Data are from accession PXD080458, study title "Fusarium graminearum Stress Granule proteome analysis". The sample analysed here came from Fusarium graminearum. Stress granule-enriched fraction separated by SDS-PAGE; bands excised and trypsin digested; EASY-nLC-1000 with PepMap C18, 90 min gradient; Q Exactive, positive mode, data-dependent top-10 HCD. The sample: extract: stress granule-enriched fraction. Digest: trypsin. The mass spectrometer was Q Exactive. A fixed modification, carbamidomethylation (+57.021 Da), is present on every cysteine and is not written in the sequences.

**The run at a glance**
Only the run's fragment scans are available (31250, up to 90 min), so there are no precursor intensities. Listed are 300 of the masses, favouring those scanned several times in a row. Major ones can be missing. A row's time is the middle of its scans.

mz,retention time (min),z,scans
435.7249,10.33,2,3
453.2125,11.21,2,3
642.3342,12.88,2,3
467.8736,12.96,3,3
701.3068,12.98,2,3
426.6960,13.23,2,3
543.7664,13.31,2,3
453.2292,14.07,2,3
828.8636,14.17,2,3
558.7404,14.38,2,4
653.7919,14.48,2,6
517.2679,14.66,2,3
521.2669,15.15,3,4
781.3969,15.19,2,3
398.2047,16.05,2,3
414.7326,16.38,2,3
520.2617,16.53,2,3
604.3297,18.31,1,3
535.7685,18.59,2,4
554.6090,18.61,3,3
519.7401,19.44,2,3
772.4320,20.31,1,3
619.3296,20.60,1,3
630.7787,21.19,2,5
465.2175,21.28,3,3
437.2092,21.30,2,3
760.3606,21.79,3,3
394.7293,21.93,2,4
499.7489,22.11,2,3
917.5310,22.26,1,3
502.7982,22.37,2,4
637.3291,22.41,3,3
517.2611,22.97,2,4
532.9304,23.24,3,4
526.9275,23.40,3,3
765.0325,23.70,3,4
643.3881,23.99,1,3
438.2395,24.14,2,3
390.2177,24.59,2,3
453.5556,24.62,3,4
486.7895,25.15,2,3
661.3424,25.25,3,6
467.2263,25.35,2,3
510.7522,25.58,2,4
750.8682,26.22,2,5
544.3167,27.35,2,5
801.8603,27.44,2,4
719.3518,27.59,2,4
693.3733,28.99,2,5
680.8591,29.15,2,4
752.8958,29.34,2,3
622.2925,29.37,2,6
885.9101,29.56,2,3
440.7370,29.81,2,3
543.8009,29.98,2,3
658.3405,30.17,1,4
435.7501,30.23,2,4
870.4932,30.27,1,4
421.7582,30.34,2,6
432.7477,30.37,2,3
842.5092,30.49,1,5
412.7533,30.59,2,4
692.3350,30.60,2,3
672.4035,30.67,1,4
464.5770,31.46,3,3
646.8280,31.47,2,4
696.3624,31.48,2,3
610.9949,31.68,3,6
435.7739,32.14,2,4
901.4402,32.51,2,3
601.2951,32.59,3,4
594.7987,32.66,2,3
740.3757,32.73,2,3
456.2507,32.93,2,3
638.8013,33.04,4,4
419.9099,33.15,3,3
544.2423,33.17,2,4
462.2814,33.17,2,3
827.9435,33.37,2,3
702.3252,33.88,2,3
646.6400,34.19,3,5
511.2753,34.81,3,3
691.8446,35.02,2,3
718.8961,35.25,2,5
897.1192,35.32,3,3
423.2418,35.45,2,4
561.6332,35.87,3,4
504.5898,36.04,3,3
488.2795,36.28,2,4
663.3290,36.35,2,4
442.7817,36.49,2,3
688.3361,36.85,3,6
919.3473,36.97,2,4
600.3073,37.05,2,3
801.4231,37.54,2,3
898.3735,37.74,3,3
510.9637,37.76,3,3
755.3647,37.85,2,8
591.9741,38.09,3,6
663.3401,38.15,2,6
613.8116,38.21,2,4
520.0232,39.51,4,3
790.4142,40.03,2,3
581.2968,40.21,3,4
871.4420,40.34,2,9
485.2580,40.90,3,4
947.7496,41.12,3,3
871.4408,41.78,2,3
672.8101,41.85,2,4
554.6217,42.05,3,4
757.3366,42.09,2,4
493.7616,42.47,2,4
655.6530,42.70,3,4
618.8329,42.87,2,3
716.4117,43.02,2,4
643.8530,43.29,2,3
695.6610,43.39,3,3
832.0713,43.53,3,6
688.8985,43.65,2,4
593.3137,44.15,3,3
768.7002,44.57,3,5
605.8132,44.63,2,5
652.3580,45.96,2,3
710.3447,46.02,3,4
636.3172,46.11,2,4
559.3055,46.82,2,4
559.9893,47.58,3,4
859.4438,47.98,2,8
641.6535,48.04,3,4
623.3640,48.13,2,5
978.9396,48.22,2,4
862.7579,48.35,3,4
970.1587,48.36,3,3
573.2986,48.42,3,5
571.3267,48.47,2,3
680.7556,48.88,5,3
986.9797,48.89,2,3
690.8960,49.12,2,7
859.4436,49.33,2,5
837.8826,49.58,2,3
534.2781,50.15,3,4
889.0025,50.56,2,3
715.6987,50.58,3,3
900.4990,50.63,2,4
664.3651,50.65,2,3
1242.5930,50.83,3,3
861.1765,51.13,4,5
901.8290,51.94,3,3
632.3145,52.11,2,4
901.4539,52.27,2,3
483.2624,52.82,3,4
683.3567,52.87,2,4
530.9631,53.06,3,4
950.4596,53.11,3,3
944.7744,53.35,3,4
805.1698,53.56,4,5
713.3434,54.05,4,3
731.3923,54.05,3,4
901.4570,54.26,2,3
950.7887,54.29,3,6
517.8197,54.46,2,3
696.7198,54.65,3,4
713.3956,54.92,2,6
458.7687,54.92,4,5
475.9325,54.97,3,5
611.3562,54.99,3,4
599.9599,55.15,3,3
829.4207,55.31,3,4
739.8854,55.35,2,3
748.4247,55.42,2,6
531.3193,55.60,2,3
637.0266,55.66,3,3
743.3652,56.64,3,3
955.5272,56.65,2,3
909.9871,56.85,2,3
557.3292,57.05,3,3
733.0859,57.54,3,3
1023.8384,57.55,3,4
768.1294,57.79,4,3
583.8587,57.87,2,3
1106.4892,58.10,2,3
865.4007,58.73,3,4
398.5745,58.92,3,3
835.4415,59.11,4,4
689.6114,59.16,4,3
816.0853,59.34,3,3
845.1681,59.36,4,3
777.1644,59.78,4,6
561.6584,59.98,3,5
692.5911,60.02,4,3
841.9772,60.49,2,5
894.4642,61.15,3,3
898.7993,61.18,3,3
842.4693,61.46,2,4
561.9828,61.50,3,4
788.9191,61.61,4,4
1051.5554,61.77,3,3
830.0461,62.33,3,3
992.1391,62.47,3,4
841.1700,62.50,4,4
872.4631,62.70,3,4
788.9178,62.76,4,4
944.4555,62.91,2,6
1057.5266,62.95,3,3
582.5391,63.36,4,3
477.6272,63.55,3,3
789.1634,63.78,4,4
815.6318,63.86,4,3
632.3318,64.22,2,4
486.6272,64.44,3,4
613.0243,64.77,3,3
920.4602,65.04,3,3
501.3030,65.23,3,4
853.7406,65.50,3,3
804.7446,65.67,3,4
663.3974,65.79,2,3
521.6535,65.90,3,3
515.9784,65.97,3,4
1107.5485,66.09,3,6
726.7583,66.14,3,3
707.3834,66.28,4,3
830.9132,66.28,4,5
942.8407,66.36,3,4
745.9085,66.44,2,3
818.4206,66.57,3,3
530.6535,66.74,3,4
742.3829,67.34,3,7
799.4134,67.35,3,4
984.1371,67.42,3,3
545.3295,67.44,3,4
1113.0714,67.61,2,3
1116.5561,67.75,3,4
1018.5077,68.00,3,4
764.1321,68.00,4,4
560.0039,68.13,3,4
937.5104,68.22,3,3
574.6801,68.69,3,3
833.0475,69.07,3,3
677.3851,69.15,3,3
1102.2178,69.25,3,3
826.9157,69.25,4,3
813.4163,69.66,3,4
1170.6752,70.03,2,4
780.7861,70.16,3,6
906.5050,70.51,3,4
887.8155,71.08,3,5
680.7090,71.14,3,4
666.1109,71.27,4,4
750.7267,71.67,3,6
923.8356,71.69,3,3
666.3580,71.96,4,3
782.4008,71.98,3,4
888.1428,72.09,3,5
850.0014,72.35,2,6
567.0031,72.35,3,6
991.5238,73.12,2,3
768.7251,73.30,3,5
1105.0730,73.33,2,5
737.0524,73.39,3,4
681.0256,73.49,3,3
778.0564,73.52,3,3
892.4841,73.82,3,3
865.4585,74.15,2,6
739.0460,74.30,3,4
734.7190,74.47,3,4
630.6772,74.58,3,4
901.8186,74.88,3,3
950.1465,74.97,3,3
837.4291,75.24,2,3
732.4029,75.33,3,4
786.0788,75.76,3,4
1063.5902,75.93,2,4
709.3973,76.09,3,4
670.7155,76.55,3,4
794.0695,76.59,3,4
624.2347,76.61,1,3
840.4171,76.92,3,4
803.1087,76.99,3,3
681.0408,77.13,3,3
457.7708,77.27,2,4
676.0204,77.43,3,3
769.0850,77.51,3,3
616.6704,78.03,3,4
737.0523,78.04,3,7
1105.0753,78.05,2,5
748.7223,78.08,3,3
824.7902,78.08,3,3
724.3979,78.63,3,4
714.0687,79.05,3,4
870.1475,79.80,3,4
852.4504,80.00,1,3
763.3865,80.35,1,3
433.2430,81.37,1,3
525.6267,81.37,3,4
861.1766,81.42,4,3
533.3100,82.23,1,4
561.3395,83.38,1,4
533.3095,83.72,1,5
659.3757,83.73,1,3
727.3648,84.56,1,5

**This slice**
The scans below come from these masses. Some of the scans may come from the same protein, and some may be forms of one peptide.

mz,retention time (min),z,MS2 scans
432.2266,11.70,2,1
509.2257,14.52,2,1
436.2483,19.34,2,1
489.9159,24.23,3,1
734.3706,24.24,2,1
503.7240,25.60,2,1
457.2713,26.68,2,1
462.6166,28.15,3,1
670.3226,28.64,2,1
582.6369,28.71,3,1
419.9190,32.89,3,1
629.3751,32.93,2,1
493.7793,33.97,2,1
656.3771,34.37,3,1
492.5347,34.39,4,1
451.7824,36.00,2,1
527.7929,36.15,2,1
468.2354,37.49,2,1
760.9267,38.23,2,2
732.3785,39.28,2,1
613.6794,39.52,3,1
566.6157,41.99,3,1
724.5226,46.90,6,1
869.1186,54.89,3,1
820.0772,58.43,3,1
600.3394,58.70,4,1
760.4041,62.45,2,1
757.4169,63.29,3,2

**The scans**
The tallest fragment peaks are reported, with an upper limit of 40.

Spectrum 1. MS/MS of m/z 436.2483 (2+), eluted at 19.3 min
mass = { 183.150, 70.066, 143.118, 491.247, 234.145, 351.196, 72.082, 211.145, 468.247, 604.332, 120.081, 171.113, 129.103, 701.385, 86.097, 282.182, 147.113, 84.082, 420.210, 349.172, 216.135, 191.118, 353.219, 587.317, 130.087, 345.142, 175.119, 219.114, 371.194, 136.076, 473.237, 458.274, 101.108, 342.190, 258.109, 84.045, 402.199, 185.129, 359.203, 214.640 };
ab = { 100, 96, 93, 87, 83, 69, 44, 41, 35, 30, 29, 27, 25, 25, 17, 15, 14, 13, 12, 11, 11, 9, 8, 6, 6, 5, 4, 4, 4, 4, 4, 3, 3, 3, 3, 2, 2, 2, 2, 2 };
What each peak is:
  147.113 y1 +K
  234.145 y2 +S
  349.172 y3 +D
  420.210 y4 +A
  491.247 y5 +A
  604.332 y6 +I
  701.385 y7 +P
  351.196 y7^2
  171.113 b2 +AV
  129.103 y1-H2O
  130.087 y1-NH3
  216.135 y2-H2O
  402.199 y4-H2O
  473.237 y5-H2O
  342.190 y7-H2O^2
  143.118 a2
  183.150 int PI-CO
  185.129 int IA
  211.145 int PI
  258.109 int AAD
  282.182 int PIA
  345.142 int AADS
  353.219 int PIAA
  371.194 int IAAD
  468.247 int PIAAD
  70.066 imm(P)
  72.082 imm(V)
  84.082 imm(K-NH3)
  86.097 imm(L/I)
  101.108 imm(K)
Candidate peptides:
1. AVPIAADSK	0.99
From: IST1 (FUG_LOCUS89359, A0A2H3HAJ7, Gibberella zeae)

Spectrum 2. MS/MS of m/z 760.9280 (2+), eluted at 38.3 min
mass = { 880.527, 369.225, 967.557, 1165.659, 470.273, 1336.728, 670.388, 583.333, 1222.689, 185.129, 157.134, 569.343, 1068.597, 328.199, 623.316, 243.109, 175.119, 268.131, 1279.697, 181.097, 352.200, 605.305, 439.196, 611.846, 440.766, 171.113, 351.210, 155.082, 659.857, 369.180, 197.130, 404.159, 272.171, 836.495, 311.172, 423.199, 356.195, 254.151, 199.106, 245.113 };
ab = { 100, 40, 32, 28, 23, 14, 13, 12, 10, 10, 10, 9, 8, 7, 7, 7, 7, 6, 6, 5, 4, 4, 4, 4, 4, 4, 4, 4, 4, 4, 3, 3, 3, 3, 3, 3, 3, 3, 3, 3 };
What each peak is:
  175.119 y1 +R
  272.171 y2 +P
  369.225 y3 +P
  470.273 y4 +T
  569.343 y5 +V
  670.388 y6 +T
  880.527 y8 +PL
  440.766 y8^2
  967.557 y9 +S
  1068.597 y10 +T
  1165.659 y11 +P
  583.333 y11^2
  1222.689 y12 +G
  611.846 y12^2
  1279.697 y13 +G
  1336.728 y14 +G
  185.129 b2 +LA
  356.195 b5 +GGG
  352.200 y3-NH3
  659.857 y14-H2O^2
  623.316 b8-H2O
  157.134 a2
  328.199 a5
  155.082 int GP
  171.113 int PT-CO
  181.097 int PT-H2O
  199.106 int PT
  243.109 int AGGG
Candidate peptides:
1. LAGGGPTSPLTVTPPR	0.99
From: IST1 (FUG_LOCUS89359, A0A2H3HAJ7, Gibberella zeae)

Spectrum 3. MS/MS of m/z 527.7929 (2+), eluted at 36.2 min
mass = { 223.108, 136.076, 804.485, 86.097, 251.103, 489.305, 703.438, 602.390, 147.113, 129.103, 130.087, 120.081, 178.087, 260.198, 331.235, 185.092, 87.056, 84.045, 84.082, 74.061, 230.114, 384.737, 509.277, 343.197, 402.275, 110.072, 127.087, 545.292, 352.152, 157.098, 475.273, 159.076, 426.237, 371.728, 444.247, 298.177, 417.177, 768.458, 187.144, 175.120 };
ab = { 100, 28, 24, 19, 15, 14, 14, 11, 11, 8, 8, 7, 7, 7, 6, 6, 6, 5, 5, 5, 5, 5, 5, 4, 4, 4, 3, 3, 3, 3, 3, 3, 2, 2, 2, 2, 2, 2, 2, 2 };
What each peak is:
  147.113 y1 +K
  260.198 y2 +L
  331.235 y3 +A
  402.275 y4 +A
  489.305 y5 +S
  602.390 y6 +L
  703.438 y7 +T
  804.485 y8 +T
  251.103 b2 +SY
  352.152 b3 +T
  129.103 y1-H2O
  130.087 y1-NH3
  475.273 y9-H2O^2
  223.108 a2
  159.076 int SA
  230.114 int SAA
  343.197 int LSAA
  74.061 imm(T)
  84.082 imm(K-NH3)
  86.097 imm(L/I)
  136.076 imm(Y)
Candidate peptides:
1. SYTTLSAALK	0.99
From: Alpha-mannosidase (FUG_LOCUS477286, A0A4E9EHA3, Gibberella zeae)

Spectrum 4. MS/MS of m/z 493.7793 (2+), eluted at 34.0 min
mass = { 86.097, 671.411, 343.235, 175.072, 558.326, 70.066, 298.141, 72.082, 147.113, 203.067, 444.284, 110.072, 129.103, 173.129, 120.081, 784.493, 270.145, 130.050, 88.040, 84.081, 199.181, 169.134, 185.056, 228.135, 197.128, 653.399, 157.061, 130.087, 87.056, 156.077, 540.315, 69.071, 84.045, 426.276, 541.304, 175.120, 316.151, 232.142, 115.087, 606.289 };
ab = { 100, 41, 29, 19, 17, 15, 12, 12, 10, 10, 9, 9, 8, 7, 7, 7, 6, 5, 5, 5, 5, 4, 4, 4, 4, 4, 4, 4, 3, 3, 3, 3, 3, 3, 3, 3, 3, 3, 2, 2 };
What each peak is:
  147.113 y1 +K
  343.235 y3 +PV
  444.284 y4 +T
  558.326 y5 +N
  671.411 y6 +L
  784.493 y7 +I
  203.067 b2 +DS
  316.151 b3 +I
  129.103 y1-H2O
  130.087 y1-NH3
  426.276 y4-H2O
  540.315 y5-H2O
  541.304 y5-NH3
  653.399 y6-H2O
  185.056 b2-H2O
  298.141 b3-H2O
  88.040 a1
  175.072 a2
  169.134 int PV-CO
  197.128 int PV
  228.135 int LN
  70.066 imm(P)
  72.082 imm(V)
  84.081 imm(K-NH3)
  86.097 imm(L/I)
  87.056 imm(N)
Candidate peptides:
1. DSILNTPVK	0.99
From: IST1 (FUG_LOCUS89359, A0A2H3HAJ7, Gibberella zeae)

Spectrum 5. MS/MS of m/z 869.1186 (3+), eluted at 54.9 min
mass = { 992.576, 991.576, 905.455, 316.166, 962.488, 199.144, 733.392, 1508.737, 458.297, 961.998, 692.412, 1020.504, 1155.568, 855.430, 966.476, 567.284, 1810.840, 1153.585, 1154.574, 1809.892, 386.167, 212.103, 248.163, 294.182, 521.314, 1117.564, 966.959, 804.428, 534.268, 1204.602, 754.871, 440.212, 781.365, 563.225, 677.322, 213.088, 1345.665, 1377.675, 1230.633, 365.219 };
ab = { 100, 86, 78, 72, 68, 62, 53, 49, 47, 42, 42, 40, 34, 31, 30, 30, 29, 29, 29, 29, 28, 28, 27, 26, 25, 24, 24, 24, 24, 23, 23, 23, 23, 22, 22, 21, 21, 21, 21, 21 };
What each peak is:
  1117.564 y9
  1230.633 y10 +I
  1345.665 y11 +D
  1508.737 y12 +Y
  754.871 y12^2
  1809.892 y15 +TSI
  905.455 y15^2
  961.998 y16^2 +I
  1154.574 y20^2
  199.144 b2 +VV
  567.284 b6-NH3
  386.167 int VDNG
Candidate peptides:
1. VVVDNGVITSIYDIENDREVVEK	0.90
From: Alpha-mannosidase (FUG_LOCUS477286, A0A4E9EHA3, Gibberella zeae)

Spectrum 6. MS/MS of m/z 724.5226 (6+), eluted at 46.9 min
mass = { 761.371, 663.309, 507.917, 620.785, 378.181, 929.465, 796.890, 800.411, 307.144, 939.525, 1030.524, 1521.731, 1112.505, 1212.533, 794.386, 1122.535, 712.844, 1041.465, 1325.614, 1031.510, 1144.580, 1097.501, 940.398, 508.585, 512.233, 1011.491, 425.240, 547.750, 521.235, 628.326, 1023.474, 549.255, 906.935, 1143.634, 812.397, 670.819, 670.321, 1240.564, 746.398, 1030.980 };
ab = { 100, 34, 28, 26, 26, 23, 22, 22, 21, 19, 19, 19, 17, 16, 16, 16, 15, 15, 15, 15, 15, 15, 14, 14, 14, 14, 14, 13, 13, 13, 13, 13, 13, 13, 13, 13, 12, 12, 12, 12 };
What each peak is: -
Candidate peptides: not identified

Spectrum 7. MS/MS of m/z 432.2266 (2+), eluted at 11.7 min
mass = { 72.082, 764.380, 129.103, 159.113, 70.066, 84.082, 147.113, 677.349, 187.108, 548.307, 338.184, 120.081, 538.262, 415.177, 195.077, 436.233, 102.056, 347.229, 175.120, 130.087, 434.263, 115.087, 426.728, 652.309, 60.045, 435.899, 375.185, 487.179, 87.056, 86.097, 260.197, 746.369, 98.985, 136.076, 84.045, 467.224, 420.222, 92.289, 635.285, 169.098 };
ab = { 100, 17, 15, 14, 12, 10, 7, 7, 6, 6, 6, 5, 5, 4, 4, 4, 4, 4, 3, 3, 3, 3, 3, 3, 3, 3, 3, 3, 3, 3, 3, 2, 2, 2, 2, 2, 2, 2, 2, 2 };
What each peak is:
  147.113 y1 +K
  260.197 y2 +I
  347.229 y3 +S
  434.263 y4 +S
  548.307 y5 +N
  677.349 y6 +E
  764.380 y7 +S
  187.108 b2 +VS
  129.103 y1-H2O
  130.087 y1-NH3
  746.369 y7-H2O
  169.098 b2-H2O
  159.113 a2
  60.045 imm(S)
  72.082 imm(V)
  84.045 imm(E-H2O)
  84.082 imm(K-NH3)
  86.097 imm(L/I)
  87.056 imm(N)
  102.056 imm(E)
Candidate peptides:
1. VSENSSIK	0.99
From: Alpha-mannosidase (FUG_LOCUS477286, A0A4E9EHA3, Gibberella zeae)

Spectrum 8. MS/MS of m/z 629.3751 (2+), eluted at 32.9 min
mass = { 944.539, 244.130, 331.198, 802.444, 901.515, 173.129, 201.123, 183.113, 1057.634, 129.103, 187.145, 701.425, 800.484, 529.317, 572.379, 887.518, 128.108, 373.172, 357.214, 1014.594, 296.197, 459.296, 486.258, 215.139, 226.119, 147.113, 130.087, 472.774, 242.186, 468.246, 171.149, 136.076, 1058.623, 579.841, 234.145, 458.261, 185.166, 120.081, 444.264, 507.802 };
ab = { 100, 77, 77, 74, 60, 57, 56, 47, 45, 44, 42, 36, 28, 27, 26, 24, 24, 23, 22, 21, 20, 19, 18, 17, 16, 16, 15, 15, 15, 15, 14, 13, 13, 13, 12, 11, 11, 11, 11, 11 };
What each peak is:
  147.113 y1 +K
  234.145 y2 +S
  331.198 y3 +P
  459.296 y4 +K
  572.379 y5 +L
  701.425 y6 +E
  800.484 y7 +V
  887.518 y8 +S
  444.264 y8^2
  944.539 y9 +G
  472.774 y9^2
  1057.634 y10 +L
  529.317 y10^2
  579.841 y11^2 +T
  201.123 b2 +VT
  458.261 b5 +LGS
  129.103 y1-H2O
  130.087 y1-NH3
  183.113 b2-H2O
  296.197 b3-H2O
  173.129 a2
  187.145 int TL-CO
  215.139 int TL
  226.119 int GSV-H2O
  242.186 int LK
  244.130 int GSV
  357.214 int LGSV
  373.172 int GSVE
Candidate peptides:
1. VTLGSVELKPSK	0.99
From: IST1 (FUG_LOCUS89359, A0A2H3HAJ7, Gibberella zeae)

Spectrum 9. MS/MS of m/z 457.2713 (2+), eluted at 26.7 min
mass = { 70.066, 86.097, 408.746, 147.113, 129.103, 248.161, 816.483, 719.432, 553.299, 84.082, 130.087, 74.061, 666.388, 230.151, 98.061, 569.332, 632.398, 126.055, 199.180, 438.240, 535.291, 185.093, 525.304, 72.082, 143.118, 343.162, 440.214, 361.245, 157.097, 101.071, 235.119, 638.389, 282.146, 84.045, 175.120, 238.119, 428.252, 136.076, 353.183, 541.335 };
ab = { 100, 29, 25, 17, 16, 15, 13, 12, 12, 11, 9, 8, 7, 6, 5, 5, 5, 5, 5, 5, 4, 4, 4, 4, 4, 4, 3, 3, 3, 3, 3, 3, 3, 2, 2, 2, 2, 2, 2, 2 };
What each peak is:
  147.113 y1 +K
  248.161 y2 +T
  361.245 y3 +I
  632.398 y6 +ASL
  719.432 y7 +S
  816.483 y8 +P
  408.746 y8^2
  282.146 b3 +PPS
  353.183 b4 +A
  440.214 b5 +S
  553.299 b6 +L
  666.388 b7 +I
  129.103 y1-H2O
  130.087 y1-NH3
  230.151 y2-H2O
  535.291 b6-H2O
  525.304 a6
  638.389 a7
  157.097 int PS-CO
  185.093 int PS
  343.162 int PSAS
  569.332 int PSASLI
  70.066 imm(P)
  74.061 imm(T)
  84.082 imm(K-NH3)
  86.097 imm(L/I)
Candidate peptides:
1. PPSASLITK	0.99
From: IST1 (FUG_LOCUS89359, A0A2H3HAJ7, Gibberella zeae)

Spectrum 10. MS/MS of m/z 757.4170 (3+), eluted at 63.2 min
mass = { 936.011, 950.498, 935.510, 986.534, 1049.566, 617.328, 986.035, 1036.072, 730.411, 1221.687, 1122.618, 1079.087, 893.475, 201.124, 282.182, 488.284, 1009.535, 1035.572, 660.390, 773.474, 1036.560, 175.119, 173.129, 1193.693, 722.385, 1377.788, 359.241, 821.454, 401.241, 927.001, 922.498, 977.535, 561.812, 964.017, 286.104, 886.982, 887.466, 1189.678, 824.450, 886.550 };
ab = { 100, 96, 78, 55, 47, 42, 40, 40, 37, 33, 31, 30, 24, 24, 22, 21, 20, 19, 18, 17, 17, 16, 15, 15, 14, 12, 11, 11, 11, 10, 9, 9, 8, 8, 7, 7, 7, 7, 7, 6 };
What each peak is:
  175.119 y1 +R
  359.241 y3 +IA
  488.284 y4 +E
  617.328 y5 +E
  730.411 y6 +L
  893.475 y7 +Y
  950.498 y8 +G
  1049.566 y9 +V
  886.982 y15^2
  935.510 y16^2 +P
  986.035 y17^2 +T
  1035.572 y18^2 +V
  1079.087 y19^2 +S
  201.124 b2 +LS
  401.241 b4 +VT
  1009.535 b9
  1122.618 b10 +L
  561.812 b10^2
  1221.687 b11 +V
  1377.788 b13 +VG
  927.001 y16-NH3^2
  282.182 b3-H2O
  173.129 a2
  1193.693 a11
  722.385 int PPREEL
  936.011 y16^2 M+1
  986.534 y17^2 M+1
  1036.072 y18^2 M+1
Candidate peptides:
1. LSVTPPREELVVGYLEEIAR	0.99
From: IST1 (FUG_LOCUS89359, A0A2H3HAJ7, Gibberella zeae)

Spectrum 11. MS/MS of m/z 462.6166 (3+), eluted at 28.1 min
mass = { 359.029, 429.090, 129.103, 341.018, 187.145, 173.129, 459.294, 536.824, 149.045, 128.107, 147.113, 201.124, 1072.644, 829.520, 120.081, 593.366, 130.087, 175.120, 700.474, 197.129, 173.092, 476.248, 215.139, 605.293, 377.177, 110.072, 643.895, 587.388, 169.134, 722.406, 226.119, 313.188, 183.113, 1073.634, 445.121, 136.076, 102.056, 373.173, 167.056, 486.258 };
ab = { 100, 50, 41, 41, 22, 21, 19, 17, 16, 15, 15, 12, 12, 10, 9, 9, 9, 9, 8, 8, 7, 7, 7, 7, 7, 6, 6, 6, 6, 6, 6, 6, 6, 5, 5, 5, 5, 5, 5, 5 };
Against scan 8, the neutral mass is about 128.09 Da heavier. Shared peaks include scan 8's b2 and y1. Shifted by that mass: that scan's y3 to 459.294 (y4 here), y4 to 587.388 (y5 here), y5 to 700.474 (y6 here), y6 to 829.520 (y7 here), y9 to 1072.644 (y10 here).
What each peak is:
  147.113 y1 +K
  459.294 y4 +PSK
  587.388 y5 +K
  700.474 y6 +L
  829.520 y7 +E
  1072.644 y10 +GSV
  536.824 y10^2
  593.366 y11^2 +L
  643.895 y12^2 +T
  201.124 b2 +VT
  129.103 y1-H2O
  130.087 y1-NH3
  183.113 b2-H2O
  173.129 a2
  313.188 int KPS
  373.173 int GSVE
  102.056 imm(E)
Candidate peptides:
1. VTLGSVELKPSKK	0.99
From: IST1 (FUG_LOCUS89359, A0A2H3HAJ7, Gibberella zeae)

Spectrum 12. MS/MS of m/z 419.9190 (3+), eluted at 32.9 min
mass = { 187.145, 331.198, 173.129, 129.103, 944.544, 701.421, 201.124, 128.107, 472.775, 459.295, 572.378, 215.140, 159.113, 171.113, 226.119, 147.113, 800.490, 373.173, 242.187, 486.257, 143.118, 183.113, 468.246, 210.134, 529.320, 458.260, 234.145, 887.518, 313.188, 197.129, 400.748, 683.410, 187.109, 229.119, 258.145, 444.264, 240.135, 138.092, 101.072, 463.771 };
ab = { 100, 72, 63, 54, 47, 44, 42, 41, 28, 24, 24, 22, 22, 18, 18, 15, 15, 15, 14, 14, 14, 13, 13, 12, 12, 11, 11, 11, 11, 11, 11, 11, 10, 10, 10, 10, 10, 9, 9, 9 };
Same neutral mass as scan 8, in a different charge state and at about the same time. Recurring here: that scan's y5, y6, y7, y8, y8^2, y9, y9^2 and y10^2.
What each peak is:
  147.113 y1 +K
  234.145 y2 +S
  331.198 y3 +P
  459.295 y4 +K
  572.378 y5 +L
  701.421 y6 +E
  800.490 y7 +V
  400.748 y7^2
  887.518 y8 +S
  444.264 y8^2
  944.544 y9 +G
  472.775 y9^2
  529.320 y10^2 +L
  201.124 b2 +VT
  458.260 b5 +LGS
  129.103 y1-H2O
  313.188 y3-H2O
  683.410 y6-H2O
  463.771 y9-H2O^2
  183.113 b2-H2O
  173.129 a2
  143.118 int LG-CO
  159.113 int SV-CO
  171.113 int LG
  187.109 int SV
  187.145 int TL-CO
  197.129 int TL-H2O
  215.140 int TL
  229.119 int VE
  240.135 int LGS-H2O
  242.187 int LK
  258.145 int LGS
  373.173 int GSVE
Candidate peptides:
1. VTLGSVELKPSK	0.99
From: IST1 (FUG_LOCUS89359, A0A2H3HAJ7, Gibberella zeae)

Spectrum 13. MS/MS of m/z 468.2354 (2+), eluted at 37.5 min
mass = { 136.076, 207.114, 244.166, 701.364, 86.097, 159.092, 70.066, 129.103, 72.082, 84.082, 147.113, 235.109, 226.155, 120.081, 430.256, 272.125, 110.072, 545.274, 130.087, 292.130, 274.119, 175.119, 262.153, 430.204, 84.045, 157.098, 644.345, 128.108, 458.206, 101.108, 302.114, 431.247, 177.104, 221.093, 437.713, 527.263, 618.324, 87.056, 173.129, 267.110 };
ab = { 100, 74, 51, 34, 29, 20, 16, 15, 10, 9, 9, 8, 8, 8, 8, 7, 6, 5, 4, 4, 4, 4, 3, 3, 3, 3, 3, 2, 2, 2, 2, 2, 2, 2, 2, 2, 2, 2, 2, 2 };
What each peak is:
  147.113 y1 +K
  244.166 y2 +P
  545.274 y4 +DW
  644.345 y5 +V
  701.364 y6 +G
  235.109 b2 +AY
  292.130 b3 +G
  129.103 y1-H2O
  130.087 y1-NH3
  226.155 y2-H2O
  527.263 y4-H2O
  274.119 b3-H2O
  207.114 a2
  157.098 int GV
  221.093 int YG
  272.125 int GVD
  302.114 int DW
  458.206 int GVDW
  70.066 imm(P)
  72.082 imm(V)
  84.082 imm(K-NH3)
  101.108 imm(K)
  136.076 imm(Y)
  159.092 imm(W)
Candidate peptides:
1. AYGVDWPK	0.99
From: IST1 (FUG_LOCUS89359, A0A2H3HAJ7, Gibberella zeae)

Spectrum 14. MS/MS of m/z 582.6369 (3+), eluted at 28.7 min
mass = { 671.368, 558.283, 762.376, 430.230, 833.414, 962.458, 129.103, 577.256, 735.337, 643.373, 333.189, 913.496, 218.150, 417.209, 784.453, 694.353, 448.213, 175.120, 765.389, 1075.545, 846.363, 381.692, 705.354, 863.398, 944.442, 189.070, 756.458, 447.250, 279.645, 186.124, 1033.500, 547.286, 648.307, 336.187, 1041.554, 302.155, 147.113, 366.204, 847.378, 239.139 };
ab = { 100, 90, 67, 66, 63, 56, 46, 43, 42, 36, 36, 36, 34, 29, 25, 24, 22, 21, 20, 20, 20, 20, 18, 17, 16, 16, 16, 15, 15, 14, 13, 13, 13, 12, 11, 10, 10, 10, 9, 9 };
What each peak is:
  175.120 y1 +R
  333.189 y3 +SA
  448.213 y4 +D
  577.256 y5 +E
  705.354 y6 +K
  762.376 y7 +G
  381.692 y7^2
  833.414 y8 +A
  417.209 y8^2
  962.458 y9 +E
  1075.545 y10 +L
  558.283 b5
  279.645 b5^2
  671.368 b6 +L
  336.187 b6^2
  784.453 b7 +L
  913.496 b8 +E
  1041.554 b10 +AG
  944.442 y9-H2O
  643.373 a6
  756.458 a7
  186.124 int GK
Candidate peptides:
1. RAMAQLLEAGKEDSAR	0.99
From: IST1 (FUG_LOCUS89359, A0A2H3HAJ7, Gibberella zeae)
Looks chimeric with: MGIQSSMPDAK (2+), giving y1 147.113, b2 189.070, y2 218.150, b3 302.155, y4 430.230, y6 648.307, y7 735.337, y8 863.398, y10 1033.500

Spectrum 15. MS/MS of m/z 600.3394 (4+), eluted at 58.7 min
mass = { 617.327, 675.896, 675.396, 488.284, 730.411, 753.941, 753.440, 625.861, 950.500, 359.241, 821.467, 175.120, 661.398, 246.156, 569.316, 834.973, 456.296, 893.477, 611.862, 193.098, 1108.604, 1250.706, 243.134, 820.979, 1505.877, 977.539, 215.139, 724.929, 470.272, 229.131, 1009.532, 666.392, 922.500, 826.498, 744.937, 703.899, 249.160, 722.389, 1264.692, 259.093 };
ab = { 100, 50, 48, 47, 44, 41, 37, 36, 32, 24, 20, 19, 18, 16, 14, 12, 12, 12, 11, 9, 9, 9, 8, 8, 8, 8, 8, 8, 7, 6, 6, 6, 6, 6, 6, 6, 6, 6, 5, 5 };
Compared with scan 10, the neutral mass is about 128.10 Da heavier. The peaks in common include that scan's y1, y3, y4, y5, y6, y7 and y8. Shifted by that mass, divided by the ion's charge: scan 10's b10 to 1250.706 (b11 here), b10^2 to 625.861 (b11^2 here), b13 to 1505.877 (b14 here).
What each peak is:
  175.120 y1 +R
  246.156 y2 +A
  359.241 y3 +I
  488.284 y4 +E
  617.327 y5 +E
  730.411 y6 +L
  893.477 y7 +Y
  950.500 y8 +G
  569.316 b10^2
  1250.706 b11 +L
  625.861 b11^2
  675.396 b12^2 +V
  724.929 b13^2 +V
  1505.877 b14 +G
  753.440 b14^2
  834.973 b15^2 +Y
  229.131 y2-NH3
  470.272 y4-H2O
  666.392 b12-H2O^2
  215.139 int EL-CO
  243.134 int EL
  259.093 int EE
  722.389 int PPREEL
  675.896 b12^2 M+1
  753.941 b14^2 M+1
Candidate peptides:
1. KLSVTPPREELVVGYLEEIAR	0.99
From: IST1 (FUG_LOCUS89359, A0A2H3HAJ7, Gibberella zeae)

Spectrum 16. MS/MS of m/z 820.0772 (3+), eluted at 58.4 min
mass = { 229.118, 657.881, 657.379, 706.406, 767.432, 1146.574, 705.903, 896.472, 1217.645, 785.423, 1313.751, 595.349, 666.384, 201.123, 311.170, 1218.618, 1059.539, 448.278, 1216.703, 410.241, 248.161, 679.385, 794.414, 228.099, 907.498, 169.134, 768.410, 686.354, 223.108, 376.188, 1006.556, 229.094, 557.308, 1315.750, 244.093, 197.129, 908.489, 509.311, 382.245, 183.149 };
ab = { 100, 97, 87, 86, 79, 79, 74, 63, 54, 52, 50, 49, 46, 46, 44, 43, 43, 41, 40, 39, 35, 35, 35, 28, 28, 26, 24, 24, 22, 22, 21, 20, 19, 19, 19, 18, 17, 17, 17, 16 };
What each peak is:
  248.161 y2 +TK
  448.278 y4 +SI
  595.349 y5 +F
  666.384 y6 +A
  767.432 y7 +T
  896.472 y8 +E
  1059.539 y9 +Y
  1146.574 y10 +S
  229.118 b2 +VE
  376.188 b3 +F
  686.354 b6 +PVN
  785.423 b7 +V
  201.123 a2
  169.134 int PV-CO
  197.129 int PV
  229.094 int NN
  244.093 int NE
  311.170 int PVN
  410.241 int PVNV
  509.311 int PVNVV
Candidate peptides:
1. VEFPVNVVNNEASYETAFSITK	0.99
From: Alpha-mannosidase (FUG_LOCUS477286, A0A4E9EHA3, Gibberella zeae)

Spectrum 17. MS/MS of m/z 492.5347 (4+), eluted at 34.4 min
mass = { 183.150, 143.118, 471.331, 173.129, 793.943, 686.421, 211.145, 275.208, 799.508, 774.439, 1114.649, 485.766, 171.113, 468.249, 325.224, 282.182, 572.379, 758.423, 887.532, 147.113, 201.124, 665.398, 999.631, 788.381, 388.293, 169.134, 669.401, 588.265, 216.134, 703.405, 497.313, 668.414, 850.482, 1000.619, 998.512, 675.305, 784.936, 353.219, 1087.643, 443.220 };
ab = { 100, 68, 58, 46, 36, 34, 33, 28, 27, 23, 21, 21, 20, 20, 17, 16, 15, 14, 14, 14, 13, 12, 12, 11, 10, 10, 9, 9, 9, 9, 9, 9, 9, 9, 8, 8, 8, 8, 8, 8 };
What each peak is:
  147.113 y1 +K
  275.208 y2 +K
  471.331 y4 +PV
  572.379 y5 +T
  686.421 y6 +N
  799.508 y7 +L
  999.631 y9 +SI
  1114.649 y10 +D
  665.398 y12^2 +SK
  758.423 y14^2 +AD
  793.943 y15^2 +A
  850.482 y16^2 +I
  171.113 b2 +AV
  668.414 y6-H2O
  669.401 y6-NH3
  784.936 y15-H2O^2
  143.118 a2
  173.129 int SI-CO
  183.150 int PI-CO
  201.124 int SI
  211.145 int PI
  216.134 int SK
  282.182 int PIA
  325.224 int PVK
  353.219 int PIAA
  468.249 int PIAAD
Candidate peptides:
1. AVPIAADSKDSILNTPVKK	0.99
From: IST1 (FUG_LOCUS89359, A0A2H3HAJ7, Gibberella zeae)

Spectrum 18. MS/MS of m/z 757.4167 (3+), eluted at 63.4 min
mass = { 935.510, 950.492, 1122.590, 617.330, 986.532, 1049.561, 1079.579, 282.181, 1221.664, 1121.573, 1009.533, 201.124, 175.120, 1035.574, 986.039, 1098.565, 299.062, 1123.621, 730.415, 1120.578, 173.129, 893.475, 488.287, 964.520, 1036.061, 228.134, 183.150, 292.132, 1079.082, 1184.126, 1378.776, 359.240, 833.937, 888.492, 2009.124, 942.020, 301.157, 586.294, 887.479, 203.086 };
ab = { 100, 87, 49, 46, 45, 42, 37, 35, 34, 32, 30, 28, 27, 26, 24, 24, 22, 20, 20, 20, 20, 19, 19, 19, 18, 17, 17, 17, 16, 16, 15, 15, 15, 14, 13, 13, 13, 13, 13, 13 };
The same precursor as scan 10 and at about the same time. Shared peaks include that scan's y6, y7, y8, y9, y16^2, y17^2, y18^2 and y19^2.
What each peak is:
  175.120 y1 +R
  359.240 y3 +IA
  488.287 y4 +E
  617.330 y5 +E
  730.415 y6 +L
  893.475 y7 +Y
  950.492 y8 +G
  1049.561 y9 +V
  935.510 y16^2
  986.039 y17^2 +T
  1035.574 y18^2 +V
  1079.082 y19^2 +S
  201.124 b2 +LS
  1009.533 b9
  1221.664 b11 +LV
  282.181 b3-H2O
  173.129 a2
  986.532 y17^2 M+1
  1079.579 y19^2 M+1
Candidate peptides:
1. LSVTPPREELVVGYLEEIAR	0.99
From: IST1 (FUG_LOCUS89359, A0A2H3HAJ7, Gibberella zeae)

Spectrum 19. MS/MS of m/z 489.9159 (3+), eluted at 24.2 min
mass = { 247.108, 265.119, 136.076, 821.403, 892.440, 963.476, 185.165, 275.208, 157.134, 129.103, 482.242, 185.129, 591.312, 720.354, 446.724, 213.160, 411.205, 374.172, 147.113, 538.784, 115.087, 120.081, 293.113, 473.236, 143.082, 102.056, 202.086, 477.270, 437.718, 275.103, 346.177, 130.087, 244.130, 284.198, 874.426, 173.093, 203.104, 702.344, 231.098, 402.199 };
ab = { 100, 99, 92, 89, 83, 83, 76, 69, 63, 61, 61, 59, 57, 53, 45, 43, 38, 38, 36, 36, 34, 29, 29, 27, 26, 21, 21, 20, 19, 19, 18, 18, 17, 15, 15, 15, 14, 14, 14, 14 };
What each peak is:
  147.113 y1 +K
  275.208 y2 +K
  477.270 y4 +SD
  591.312 y5 +N
  720.354 y6 +E
  821.403 y7 +T
  411.205 y7^2
  892.440 y8 +A
  446.724 y8^2
  963.476 y9 +A
  482.242 y9^2
  538.784 y10^2 +L
  293.113 b2 +EY
  129.103 y1-H2O
  130.087 y1-NH3
  702.344 y6-H2O
  402.199 y7-H2O^2
  874.426 y8-H2O
  437.718 y8-H2O^2
  473.236 y9-H2O^2
  275.103 b2-H2O
  374.172 b3-H2O
  102.056 a1
  265.119 a2
  115.087 int AA-CO
  143.082 int AA
  157.134 int LA-CO
  173.093 int AT
  185.129 int LA
  185.165 int VL-CO
  203.104 int TE-CO
  213.160 int VL
  231.098 int TE
  244.130 int DK
  284.198 int VLA
  136.076 imm(Y)
Candidate peptides:
1. EYVLAATENSDKK	0.99
From: IST1 (FUG_LOCUS89359, A0A2H3HAJ7, Gibberella zeae)

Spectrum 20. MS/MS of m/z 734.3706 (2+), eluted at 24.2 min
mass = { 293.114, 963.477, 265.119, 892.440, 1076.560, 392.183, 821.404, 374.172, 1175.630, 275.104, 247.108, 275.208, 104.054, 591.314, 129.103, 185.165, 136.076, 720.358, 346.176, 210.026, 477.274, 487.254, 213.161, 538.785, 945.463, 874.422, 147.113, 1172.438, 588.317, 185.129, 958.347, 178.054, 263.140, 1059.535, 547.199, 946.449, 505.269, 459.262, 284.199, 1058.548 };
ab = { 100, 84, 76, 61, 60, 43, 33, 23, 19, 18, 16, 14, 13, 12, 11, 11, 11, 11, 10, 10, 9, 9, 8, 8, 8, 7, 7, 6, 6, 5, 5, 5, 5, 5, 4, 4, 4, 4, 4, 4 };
Same neutral mass as scan 19, in a different charge state and at about the same time. The peaks in common include scan 19's y1, y2, y5, y6, y7, y8, y9 and y10^2.
What each peak is:
  147.113 y1 +K
  275.208 y2 +K
  591.314 y5 +NSD
  720.358 y6 +E
  821.404 y7 +T
  892.440 y8 +A
  963.477 y9 +A
  1076.560 y10 +L
  538.785 y10^2
  1175.630 y11 +V
  588.317 y11^2
  293.114 b2 +EY
  392.183 b3 +V
  505.269 b4 +L
  129.103 y1-H2O
  459.262 y4-H2O
  874.422 y8-H2O
  945.463 y9-H2O
  946.449 y9-NH3
  1058.548 y10-H2O
  1059.535 y10-NH3
  275.104 b2-H2O
  374.172 b3-H2O
  487.254 b4-H2O
  265.119 a2
  477.274 a4
  185.129 int LA
  185.165 int VL-CO
  213.161 int VL
  263.140 int YV
  284.199 int VLA
  136.076 imm(Y)
Candidate peptides:
1. EYVLAATENSDKK	0.99
From: IST1 (FUG_LOCUS89359, A0A2H3HAJ7, Gibberella zeae)

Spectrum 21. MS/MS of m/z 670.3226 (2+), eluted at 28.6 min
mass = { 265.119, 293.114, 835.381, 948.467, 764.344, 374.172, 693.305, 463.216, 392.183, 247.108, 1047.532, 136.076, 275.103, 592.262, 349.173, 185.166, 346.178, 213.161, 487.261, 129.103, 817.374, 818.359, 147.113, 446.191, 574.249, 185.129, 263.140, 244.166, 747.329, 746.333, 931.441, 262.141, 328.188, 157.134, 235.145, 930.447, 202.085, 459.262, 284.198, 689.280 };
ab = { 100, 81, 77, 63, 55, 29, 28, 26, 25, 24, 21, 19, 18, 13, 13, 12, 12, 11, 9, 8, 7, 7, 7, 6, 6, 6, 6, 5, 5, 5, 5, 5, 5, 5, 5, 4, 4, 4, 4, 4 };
Compared with scan 19, this peptide measures about 128.10 Da lighter. Recurring here: scan 19's b2 and y1. Shifted by that mass: scan 19's y4 to 349.173 (y3 here), y5 to 463.216 (y4 here), y6 to 592.262 (y5 here), y7 to 693.305 (y6 here), y8 to 764.344 (y7 here).
What each peak is:
  147.113 y1 +K
  262.141 y2 +D
  349.173 y3 +S
  463.216 y4 +N
  592.262 y5 +E
  693.305 y6 +T
  764.344 y7 +A
  835.381 y8 +A
  948.467 y9 +L
  1047.532 y10 +V
  293.114 b2 +EY
  392.183 b3 +V
  129.103 y1-H2O
  446.191 y4-NH3
  574.249 y5-H2O
  746.333 y7-H2O
  817.374 y8-H2O
  818.359 y8-NH3
  930.447 y9-H2O
  931.441 y9-NH3
  275.103 b2-H2O
  374.172 b3-H2O
  487.261 b4-H2O
  265.119 a2
  157.134 int LA-CO
  185.129 int LA
  185.166 int VL-CO
  213.161 int VL
  235.145 int YV-CO
  263.140 int YV
  284.198 int VLA
  136.076 imm(Y)
Candidate peptides:
1. EYVLAATENSDK	0.99
From: IST1 (FUG_LOCUS89359, A0A2H3HAJ7, Gibberella zeae)

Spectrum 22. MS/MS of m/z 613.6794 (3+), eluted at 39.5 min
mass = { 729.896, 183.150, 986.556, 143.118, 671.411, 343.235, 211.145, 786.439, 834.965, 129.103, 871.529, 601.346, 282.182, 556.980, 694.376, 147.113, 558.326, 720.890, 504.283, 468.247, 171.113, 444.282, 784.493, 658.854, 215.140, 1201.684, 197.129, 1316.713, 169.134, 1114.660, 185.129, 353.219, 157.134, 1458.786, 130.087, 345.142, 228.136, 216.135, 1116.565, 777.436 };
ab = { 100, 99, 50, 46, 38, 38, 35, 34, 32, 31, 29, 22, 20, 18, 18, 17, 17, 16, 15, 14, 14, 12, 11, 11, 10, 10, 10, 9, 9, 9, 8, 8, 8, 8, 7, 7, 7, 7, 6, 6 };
Against scan 17, this peptide measures about 128.09 Da lighter. Recurring here: scan 17's b2 and y1. Moved by the same mass: that scan's y4 to 343.235 (y3 here), y5 to 444.282 (y4 here), y6 to 558.326 (y5 here), y7 to 671.411 (y6 here), y9 to 871.529 (y8 here).
What each peak is:
  147.113 y1 +K
  343.235 y3 +PV
  444.282 y4 +T
  558.326 y5 +N
  671.411 y6 +L
  784.493 y7 +I
  871.529 y8 +S
  986.556 y9 +D
  1114.660 y10 +K
  1201.684 y11 +S
  601.346 y11^2
  1316.713 y12 +D
  658.854 y12^2
  694.376 y13^2 +A
  1458.786 y14 +A
  729.896 y14^2
  786.439 y15^2 +I
  834.965 y16^2 +P
  556.980 y16^3
  171.113 b2 +AV
  129.103 y1-H2O
  130.087 y1-NH3
  720.890 y14-H2O^2
  777.436 y15-H2O^2
  143.118 a2
  157.134 int IA-CO
  169.134 int VP-CO
  183.150 int PI-CO
  185.129 int IA
  197.129 int VP
  211.145 int PI
  216.135 int SK
  228.136 int LN
  282.182 int PIA
  345.142 int AADS
  353.219 int PIAA
  468.247 int PIAAD
Candidate peptides:
1. AVPIAADSKDSILNTPVK	0.99
From: IST1 (FUG_LOCUS89359, A0A2H3HAJ7, Gibberella zeae)

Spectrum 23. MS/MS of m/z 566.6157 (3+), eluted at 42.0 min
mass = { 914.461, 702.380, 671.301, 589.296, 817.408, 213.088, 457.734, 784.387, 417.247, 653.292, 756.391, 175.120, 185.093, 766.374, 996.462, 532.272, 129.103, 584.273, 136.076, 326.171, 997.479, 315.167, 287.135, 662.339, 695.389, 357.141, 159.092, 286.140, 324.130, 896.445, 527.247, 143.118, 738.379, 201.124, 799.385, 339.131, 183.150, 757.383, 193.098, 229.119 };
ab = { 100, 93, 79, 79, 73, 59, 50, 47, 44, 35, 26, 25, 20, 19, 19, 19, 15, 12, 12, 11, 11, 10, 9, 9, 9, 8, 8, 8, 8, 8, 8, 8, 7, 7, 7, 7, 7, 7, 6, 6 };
What each peak is:
  175.120 y1 +R
  417.247 y3 +LE
  532.272 y4 +D
  589.296 y5 +G
  702.380 y6 +L
  817.408 y7 +D
  914.461 y8 +P
  457.734 y8^2
  315.167 b3 +KGE
  527.247 b5 +PD
  584.273 b6 +G
  671.301 b7 +S
  784.387 b8 +I
  996.462 b10 +PD
  287.135 y2-NH3
  896.445 y8-H2O
  653.292 b7-H2O
  766.374 b8-H2O
  756.391 a8
  185.093 int PD-CO
  201.124 int SI
  213.088 int PD
  229.119 int DL
  286.140 int DLG
  326.171 int IPD
  357.141 int PDGS
Candidate peptides:
1. KGEPDGSIPDLGDLER	0.99
From: IST1 (FUG_LOCUS89359, A0A2H3HAJ7, Gibberella zeae)

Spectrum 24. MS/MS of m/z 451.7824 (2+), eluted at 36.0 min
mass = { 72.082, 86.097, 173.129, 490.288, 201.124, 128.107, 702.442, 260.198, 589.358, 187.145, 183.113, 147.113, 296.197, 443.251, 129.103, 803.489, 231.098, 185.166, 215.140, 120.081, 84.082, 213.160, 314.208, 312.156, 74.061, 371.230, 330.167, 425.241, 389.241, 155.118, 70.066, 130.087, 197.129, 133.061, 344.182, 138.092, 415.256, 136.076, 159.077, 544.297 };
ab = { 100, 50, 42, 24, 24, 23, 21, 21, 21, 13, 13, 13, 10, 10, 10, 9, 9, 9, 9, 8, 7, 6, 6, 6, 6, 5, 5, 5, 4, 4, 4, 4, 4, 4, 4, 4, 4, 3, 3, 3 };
What each peak is:
  147.113 y1 +K
  260.198 y2 +I
  389.241 y3 +E
  490.288 y4 +T
  589.358 y5 +V
  702.442 y6 +L
  803.489 y7 +T
  201.124 b2 +VT
  314.208 b3 +L
  129.103 y1-H2O
  130.087 y1-NH3
  371.230 y3-H2O
  183.113 b2-H2O
  296.197 b3-H2O
  173.129 a2
  185.166 int LV-CO
  187.145 int TL-CO
  197.129 int TL-H2O
  213.160 int LV
  215.140 int TL
  231.098 int TE
  312.156 int VTE-H2O
  330.167 int VTE
  344.182 int TEI
  415.256 int TLVT
  443.251 int LVTE
  72.082 imm(V)
  74.061 imm(T)
  84.082 imm(K-NH3)
  86.097 imm(L/I)
Candidate peptides:
1. VTLVTEIK	0.99
From: Alpha-mannosidase (FUG_LOCUS477286, A0A4E9EHA3, Gibberella zeae)

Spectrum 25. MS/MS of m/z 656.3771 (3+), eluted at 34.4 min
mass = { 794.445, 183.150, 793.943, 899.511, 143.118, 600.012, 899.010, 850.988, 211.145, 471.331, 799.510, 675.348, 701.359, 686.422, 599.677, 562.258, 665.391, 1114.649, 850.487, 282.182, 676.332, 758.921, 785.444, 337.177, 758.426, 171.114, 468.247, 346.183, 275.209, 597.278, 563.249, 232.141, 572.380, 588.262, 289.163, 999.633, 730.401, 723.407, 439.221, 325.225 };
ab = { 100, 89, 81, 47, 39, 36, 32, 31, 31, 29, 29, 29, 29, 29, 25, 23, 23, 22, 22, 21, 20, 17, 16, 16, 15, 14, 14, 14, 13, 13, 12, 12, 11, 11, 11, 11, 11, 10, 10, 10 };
Same neutral mass as scan 17, at another charge and at about the same time. The peaks in common include that scan's y6, y7, y9, y10, y12^2, y14^2, y15^2 and y16^2.
What each peak is:
  275.209 y2 +KK
  471.331 y4 +PV
  572.380 y5 +T
  686.422 y6 +N
  799.510 y7 +L
  999.633 y9 +SI
  1114.649 y10 +D
  665.391 y12^2 +SK
  758.426 y14^2 +AD
  793.943 y15^2 +A
  850.487 y16^2 +I
  899.010 y17^2 +P
  599.677 y17^3
  171.114 b2 +AV
  143.118 a2
  282.182 int PIA
  325.225 int PVK
  468.247 int PIAAD
  600.012 y17^3 M+1
  758.921 y14^2 M+1
  794.445 y15^2 M+1
  850.988 y16^2 M+1
  899.511 y17^2 M+1
Candidate peptides:
1. AVPIAADSKDSILNTPVKK	0.99
From: IST1 (FUG_LOCUS89359, A0A2H3HAJ7, Gibberella zeae)

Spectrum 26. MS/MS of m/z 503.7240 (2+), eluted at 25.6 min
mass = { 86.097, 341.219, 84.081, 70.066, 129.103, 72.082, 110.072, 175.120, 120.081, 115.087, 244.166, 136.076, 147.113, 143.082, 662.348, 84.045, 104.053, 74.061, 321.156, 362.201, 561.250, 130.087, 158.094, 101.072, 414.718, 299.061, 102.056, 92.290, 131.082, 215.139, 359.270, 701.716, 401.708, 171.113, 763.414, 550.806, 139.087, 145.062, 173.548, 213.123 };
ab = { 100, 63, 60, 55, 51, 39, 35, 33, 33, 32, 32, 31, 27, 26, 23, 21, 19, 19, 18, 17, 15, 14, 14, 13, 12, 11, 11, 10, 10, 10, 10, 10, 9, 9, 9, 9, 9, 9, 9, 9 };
What each peak is: -
Candidate peptides: unknown

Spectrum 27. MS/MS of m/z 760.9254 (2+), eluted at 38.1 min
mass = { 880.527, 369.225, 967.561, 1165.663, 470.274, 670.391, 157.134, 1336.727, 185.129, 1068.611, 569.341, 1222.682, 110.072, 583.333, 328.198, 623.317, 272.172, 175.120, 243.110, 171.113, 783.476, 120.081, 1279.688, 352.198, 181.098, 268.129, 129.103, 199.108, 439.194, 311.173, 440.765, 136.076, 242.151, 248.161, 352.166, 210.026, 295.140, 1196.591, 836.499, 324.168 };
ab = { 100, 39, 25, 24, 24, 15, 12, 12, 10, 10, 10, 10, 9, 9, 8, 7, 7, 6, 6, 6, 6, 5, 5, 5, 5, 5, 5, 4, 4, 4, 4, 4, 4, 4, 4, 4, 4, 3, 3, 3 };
Same precursor as scan 2 and at about the same time. Shared peaks include that scan's y8, y8^2, y9, y10, y11, y11^2, y12 and y14.
What each peak is:
  175.120 y1 +R
  272.172 y2 +P
  369.225 y3 +P
  470.274 y4 +T
  569.341 y5 +V
  670.391 y6 +T
  783.476 y7 +L
  880.527 y8 +P
  440.765 y8^2
  967.561 y9 +S
  1068.611 y10 +T
  1165.663 y11 +P
  583.333 y11^2
  1222.682 y12 +G
  1336.727 y14 +GG
  185.129 b2 +LA
  242.151 b3 +G
  352.198 y3-NH3
  623.317 b8-H2O
  157.134 a2
  171.113 int PT-CO
  181.098 int PT-H2O
  199.108 int PT
  243.110 int AGGG
Candidate peptides:
1. LAGGGPTSPLTVTPPR	0.99
From: IST1 (FUG_LOCUS89359, A0A2H3HAJ7, Gibberella zeae)

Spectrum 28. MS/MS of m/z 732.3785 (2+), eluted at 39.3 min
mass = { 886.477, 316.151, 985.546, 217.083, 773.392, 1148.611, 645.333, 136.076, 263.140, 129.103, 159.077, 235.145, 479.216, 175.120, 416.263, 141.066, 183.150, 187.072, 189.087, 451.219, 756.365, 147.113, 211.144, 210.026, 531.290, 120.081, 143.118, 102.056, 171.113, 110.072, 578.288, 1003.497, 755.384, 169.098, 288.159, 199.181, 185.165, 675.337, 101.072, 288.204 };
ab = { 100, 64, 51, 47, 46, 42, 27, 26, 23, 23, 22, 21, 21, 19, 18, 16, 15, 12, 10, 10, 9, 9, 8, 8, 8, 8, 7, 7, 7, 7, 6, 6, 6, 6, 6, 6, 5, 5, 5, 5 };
What each peak is:
  175.120 y1 +R
  288.204 y2 +L
  416.263 y3 +Q
  531.290 y4 +D
  645.333 y5 +N
  773.392 y6 +Q
  886.477 y7 +L
  985.546 y8 +V
  1148.611 y9 +Y
  217.083 b2 +TD
  316.151 b3 +V
  479.216 b4 +Y
  578.288 b5 +V
  755.384 y6-H2O
  756.365 y6-NH3
  189.087 a2
  288.159 a3
  451.219 a4
  235.145 int VY-CO
  263.140 int VY
  101.072 imm(Q)
  136.076 imm(Y)
Candidate peptides:
1. TDVYVLQNDQLR	0.99
From: Alpha-mannosidase (FUG_LOCUS477286, A0A4E9EHA3, Gibberella zeae)

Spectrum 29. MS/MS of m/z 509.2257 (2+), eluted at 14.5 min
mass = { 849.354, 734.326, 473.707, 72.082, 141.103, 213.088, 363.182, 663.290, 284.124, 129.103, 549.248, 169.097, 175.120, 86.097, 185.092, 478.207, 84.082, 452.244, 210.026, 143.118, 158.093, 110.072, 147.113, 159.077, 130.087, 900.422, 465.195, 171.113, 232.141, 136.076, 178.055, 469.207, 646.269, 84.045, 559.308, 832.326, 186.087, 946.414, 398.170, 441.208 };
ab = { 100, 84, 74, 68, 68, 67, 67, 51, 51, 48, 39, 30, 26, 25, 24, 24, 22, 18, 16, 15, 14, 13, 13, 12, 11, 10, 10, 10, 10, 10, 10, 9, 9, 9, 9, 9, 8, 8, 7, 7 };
What each peak is:
  175.120 y1 +R
  232.141 y2 +G
  363.182 y3 +M
  478.207 y4 +D
  549.248 y5 +A
  663.290 y6 +N
  734.326 y7 +A
  849.354 y8 +D
  946.414 y9 +P
  473.707 y9^2
  169.097 b2 +AP
  284.124 b3 +D
  469.207 b5 +AN
  158.093 y1-NH3
  646.269 y6-NH3
  832.326 y8-NH3
  465.195 y9-NH3^2
  141.103 a2
  441.208 a5
  185.092 int PD-CO
  186.087 int AN
  213.088 int PD
  398.170 int PDAN
Candidate peptides:
1. APDANADMGR	0.99
From: Alpha-mannosidase (FUG_LOCUS477286, A0A4E9EHA3, Gibberella zeae)

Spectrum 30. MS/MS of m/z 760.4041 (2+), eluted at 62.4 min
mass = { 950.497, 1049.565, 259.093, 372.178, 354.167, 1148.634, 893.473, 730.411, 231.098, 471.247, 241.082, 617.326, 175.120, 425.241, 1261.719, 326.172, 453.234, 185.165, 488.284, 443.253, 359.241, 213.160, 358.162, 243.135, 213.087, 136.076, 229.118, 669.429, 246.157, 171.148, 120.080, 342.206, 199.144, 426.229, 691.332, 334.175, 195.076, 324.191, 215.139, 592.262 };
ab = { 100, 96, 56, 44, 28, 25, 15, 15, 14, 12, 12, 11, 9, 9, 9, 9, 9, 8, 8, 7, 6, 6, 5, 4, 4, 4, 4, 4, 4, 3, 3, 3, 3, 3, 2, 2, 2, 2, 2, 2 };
Compared with scan 18, the neutral mass is about 750.43 Da lighter. Recurring here: scan 18's y1, y3, y4, y5, y6, y7, y8 and y9. Moved by the same mass: that scan's b9 to 259.093 (b2 here).
What each peak is:
  175.120 y1 +R
  246.157 y2 +A
  359.241 y3 +I
  488.284 y4 +E
  617.326 y5 +E
  730.411 y6 +L
  893.473 y7 +Y
  950.497 y8 +G
  1049.565 y9 +V
  1148.634 y10 +V
  1261.719 y11 +L
  259.093 b2 +EE
  372.178 b3 +L
  471.247 b4 +V
  241.082 b2-H2O
  354.167 b3-H2O
  453.234 b4-H2O
  231.098 a2
  443.253 a4
  171.148 int VV-CO
  185.165 int LV-CO
  199.144 int VV
  213.160 int LV
  215.139 int EL-CO
  243.135 int EL
  324.191 int ELV-H2O
  334.175 int GYL
  342.206 int ELV
  136.076 imm(Y)
Candidate peptides:
1. EELVVGYLEEIAR	0.99
From: IST1 (FUG_LOCUS89359, A0A2H3HAJ7, Gibberella zeae)

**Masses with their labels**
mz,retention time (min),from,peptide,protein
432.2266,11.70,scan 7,VSENSSIK,Alpha-mannosidase (A0A4E9EHA3)
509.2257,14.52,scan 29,APDANADMGR,Alpha-mannosidase (A0A4E9EHA3)
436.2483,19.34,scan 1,AVPIAADSK,IST1 (A0A2H3HAJ7)
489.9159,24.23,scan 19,EYVLAATENSDKK,IST1 (A0A2H3HAJ7)
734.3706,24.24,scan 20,EYVLAATENSDKK,IST1 (A0A2H3HAJ7)
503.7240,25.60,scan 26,not assigned,-
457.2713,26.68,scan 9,PPSASLITK,IST1 (A0A2H3HAJ7)
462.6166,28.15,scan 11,VTLGSVELKPSKK,IST1 (A0A2H3HAJ7)
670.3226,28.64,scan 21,EYVLAATENSDK,IST1 (A0A2H3HAJ7)
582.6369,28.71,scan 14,RAMAQLLEAGKEDSAR,IST1 (A0A2H3HAJ7)
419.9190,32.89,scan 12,VTLGSVELKPSK,IST1 (A0A2H3HAJ7)
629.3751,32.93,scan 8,VTLGSVELKPSK,IST1 (A0A2H3HAJ7)
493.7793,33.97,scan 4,DSILNTPVK,IST1 (A0A2H3HAJ7)
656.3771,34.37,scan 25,AVPIAADSKDSILNTPVKK,IST1 (A0A2H3HAJ7)
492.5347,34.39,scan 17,AVPIAADSKDSILNTPVKK,IST1 (A0A2H3HAJ7)
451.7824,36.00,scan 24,VTLVTEIK,Alpha-mannosidase (A0A4E9EHA3)
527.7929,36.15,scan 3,SYTTLSAALK,Alpha-mannosidase (A0A4E9EHA3)
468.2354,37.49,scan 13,AYGVDWPK,IST1 (A0A2H3HAJ7)
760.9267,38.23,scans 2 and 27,LAGGGPTSPLTVTPPR,IST1 (A0A2H3HAJ7)
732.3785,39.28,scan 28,TDVYVLQNDQLR,Alpha-mannosidase (A0A4E9EHA3)
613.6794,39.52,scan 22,AVPIAADSKDSILNTPVK,IST1 (A0A2H3HAJ7)
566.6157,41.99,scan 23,KGEPDGSIPDLGDLER,IST1 (A0A2H3HAJ7)
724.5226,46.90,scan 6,not assigned,-
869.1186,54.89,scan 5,VVVDNGVITSIYDIENDREVVEK,Alpha-mannosidase (A0A4E9EHA3)
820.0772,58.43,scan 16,VEFPVNVVNNEASYETAFSITK,Alpha-mannosidase (A0A4E9EHA3)
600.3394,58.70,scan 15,KLSVTPPREELVVGYLEEIAR,IST1 (A0A2H3HAJ7)
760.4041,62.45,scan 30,EELVVGYLEEIAR,IST1 (A0A2H3HAJ7)
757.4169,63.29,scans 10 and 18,LSVTPPREELVVGYLEEIAR,IST1 (A0A2H3HAJ7)

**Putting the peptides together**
- Scans 1, 2, 4, 8, 9, 10, 11, 12, 13, 14, 15, 17, 18, 19, 20, 21, 22, 23, 25, 27 and 30: 16 peptides of IST1 (FUG_LOCUS89359, A0A2H3HAJ7, Gibberella zeae). These scans cover residues 2-10, 38-53, 128-140, 148-176, 208-242, 252-264 and 271-286 of its 294 residues.
- Scans 3, 5, 7, 16, 24, 28 and 29: 7 peptides of Alpha-mannosidase (FUG_LOCUS477286, A0A4E9EHA3, Gibberella zeae). These scans cover residues 771-805, 853-878, 901-922 and 980-989 of its 1136 residues.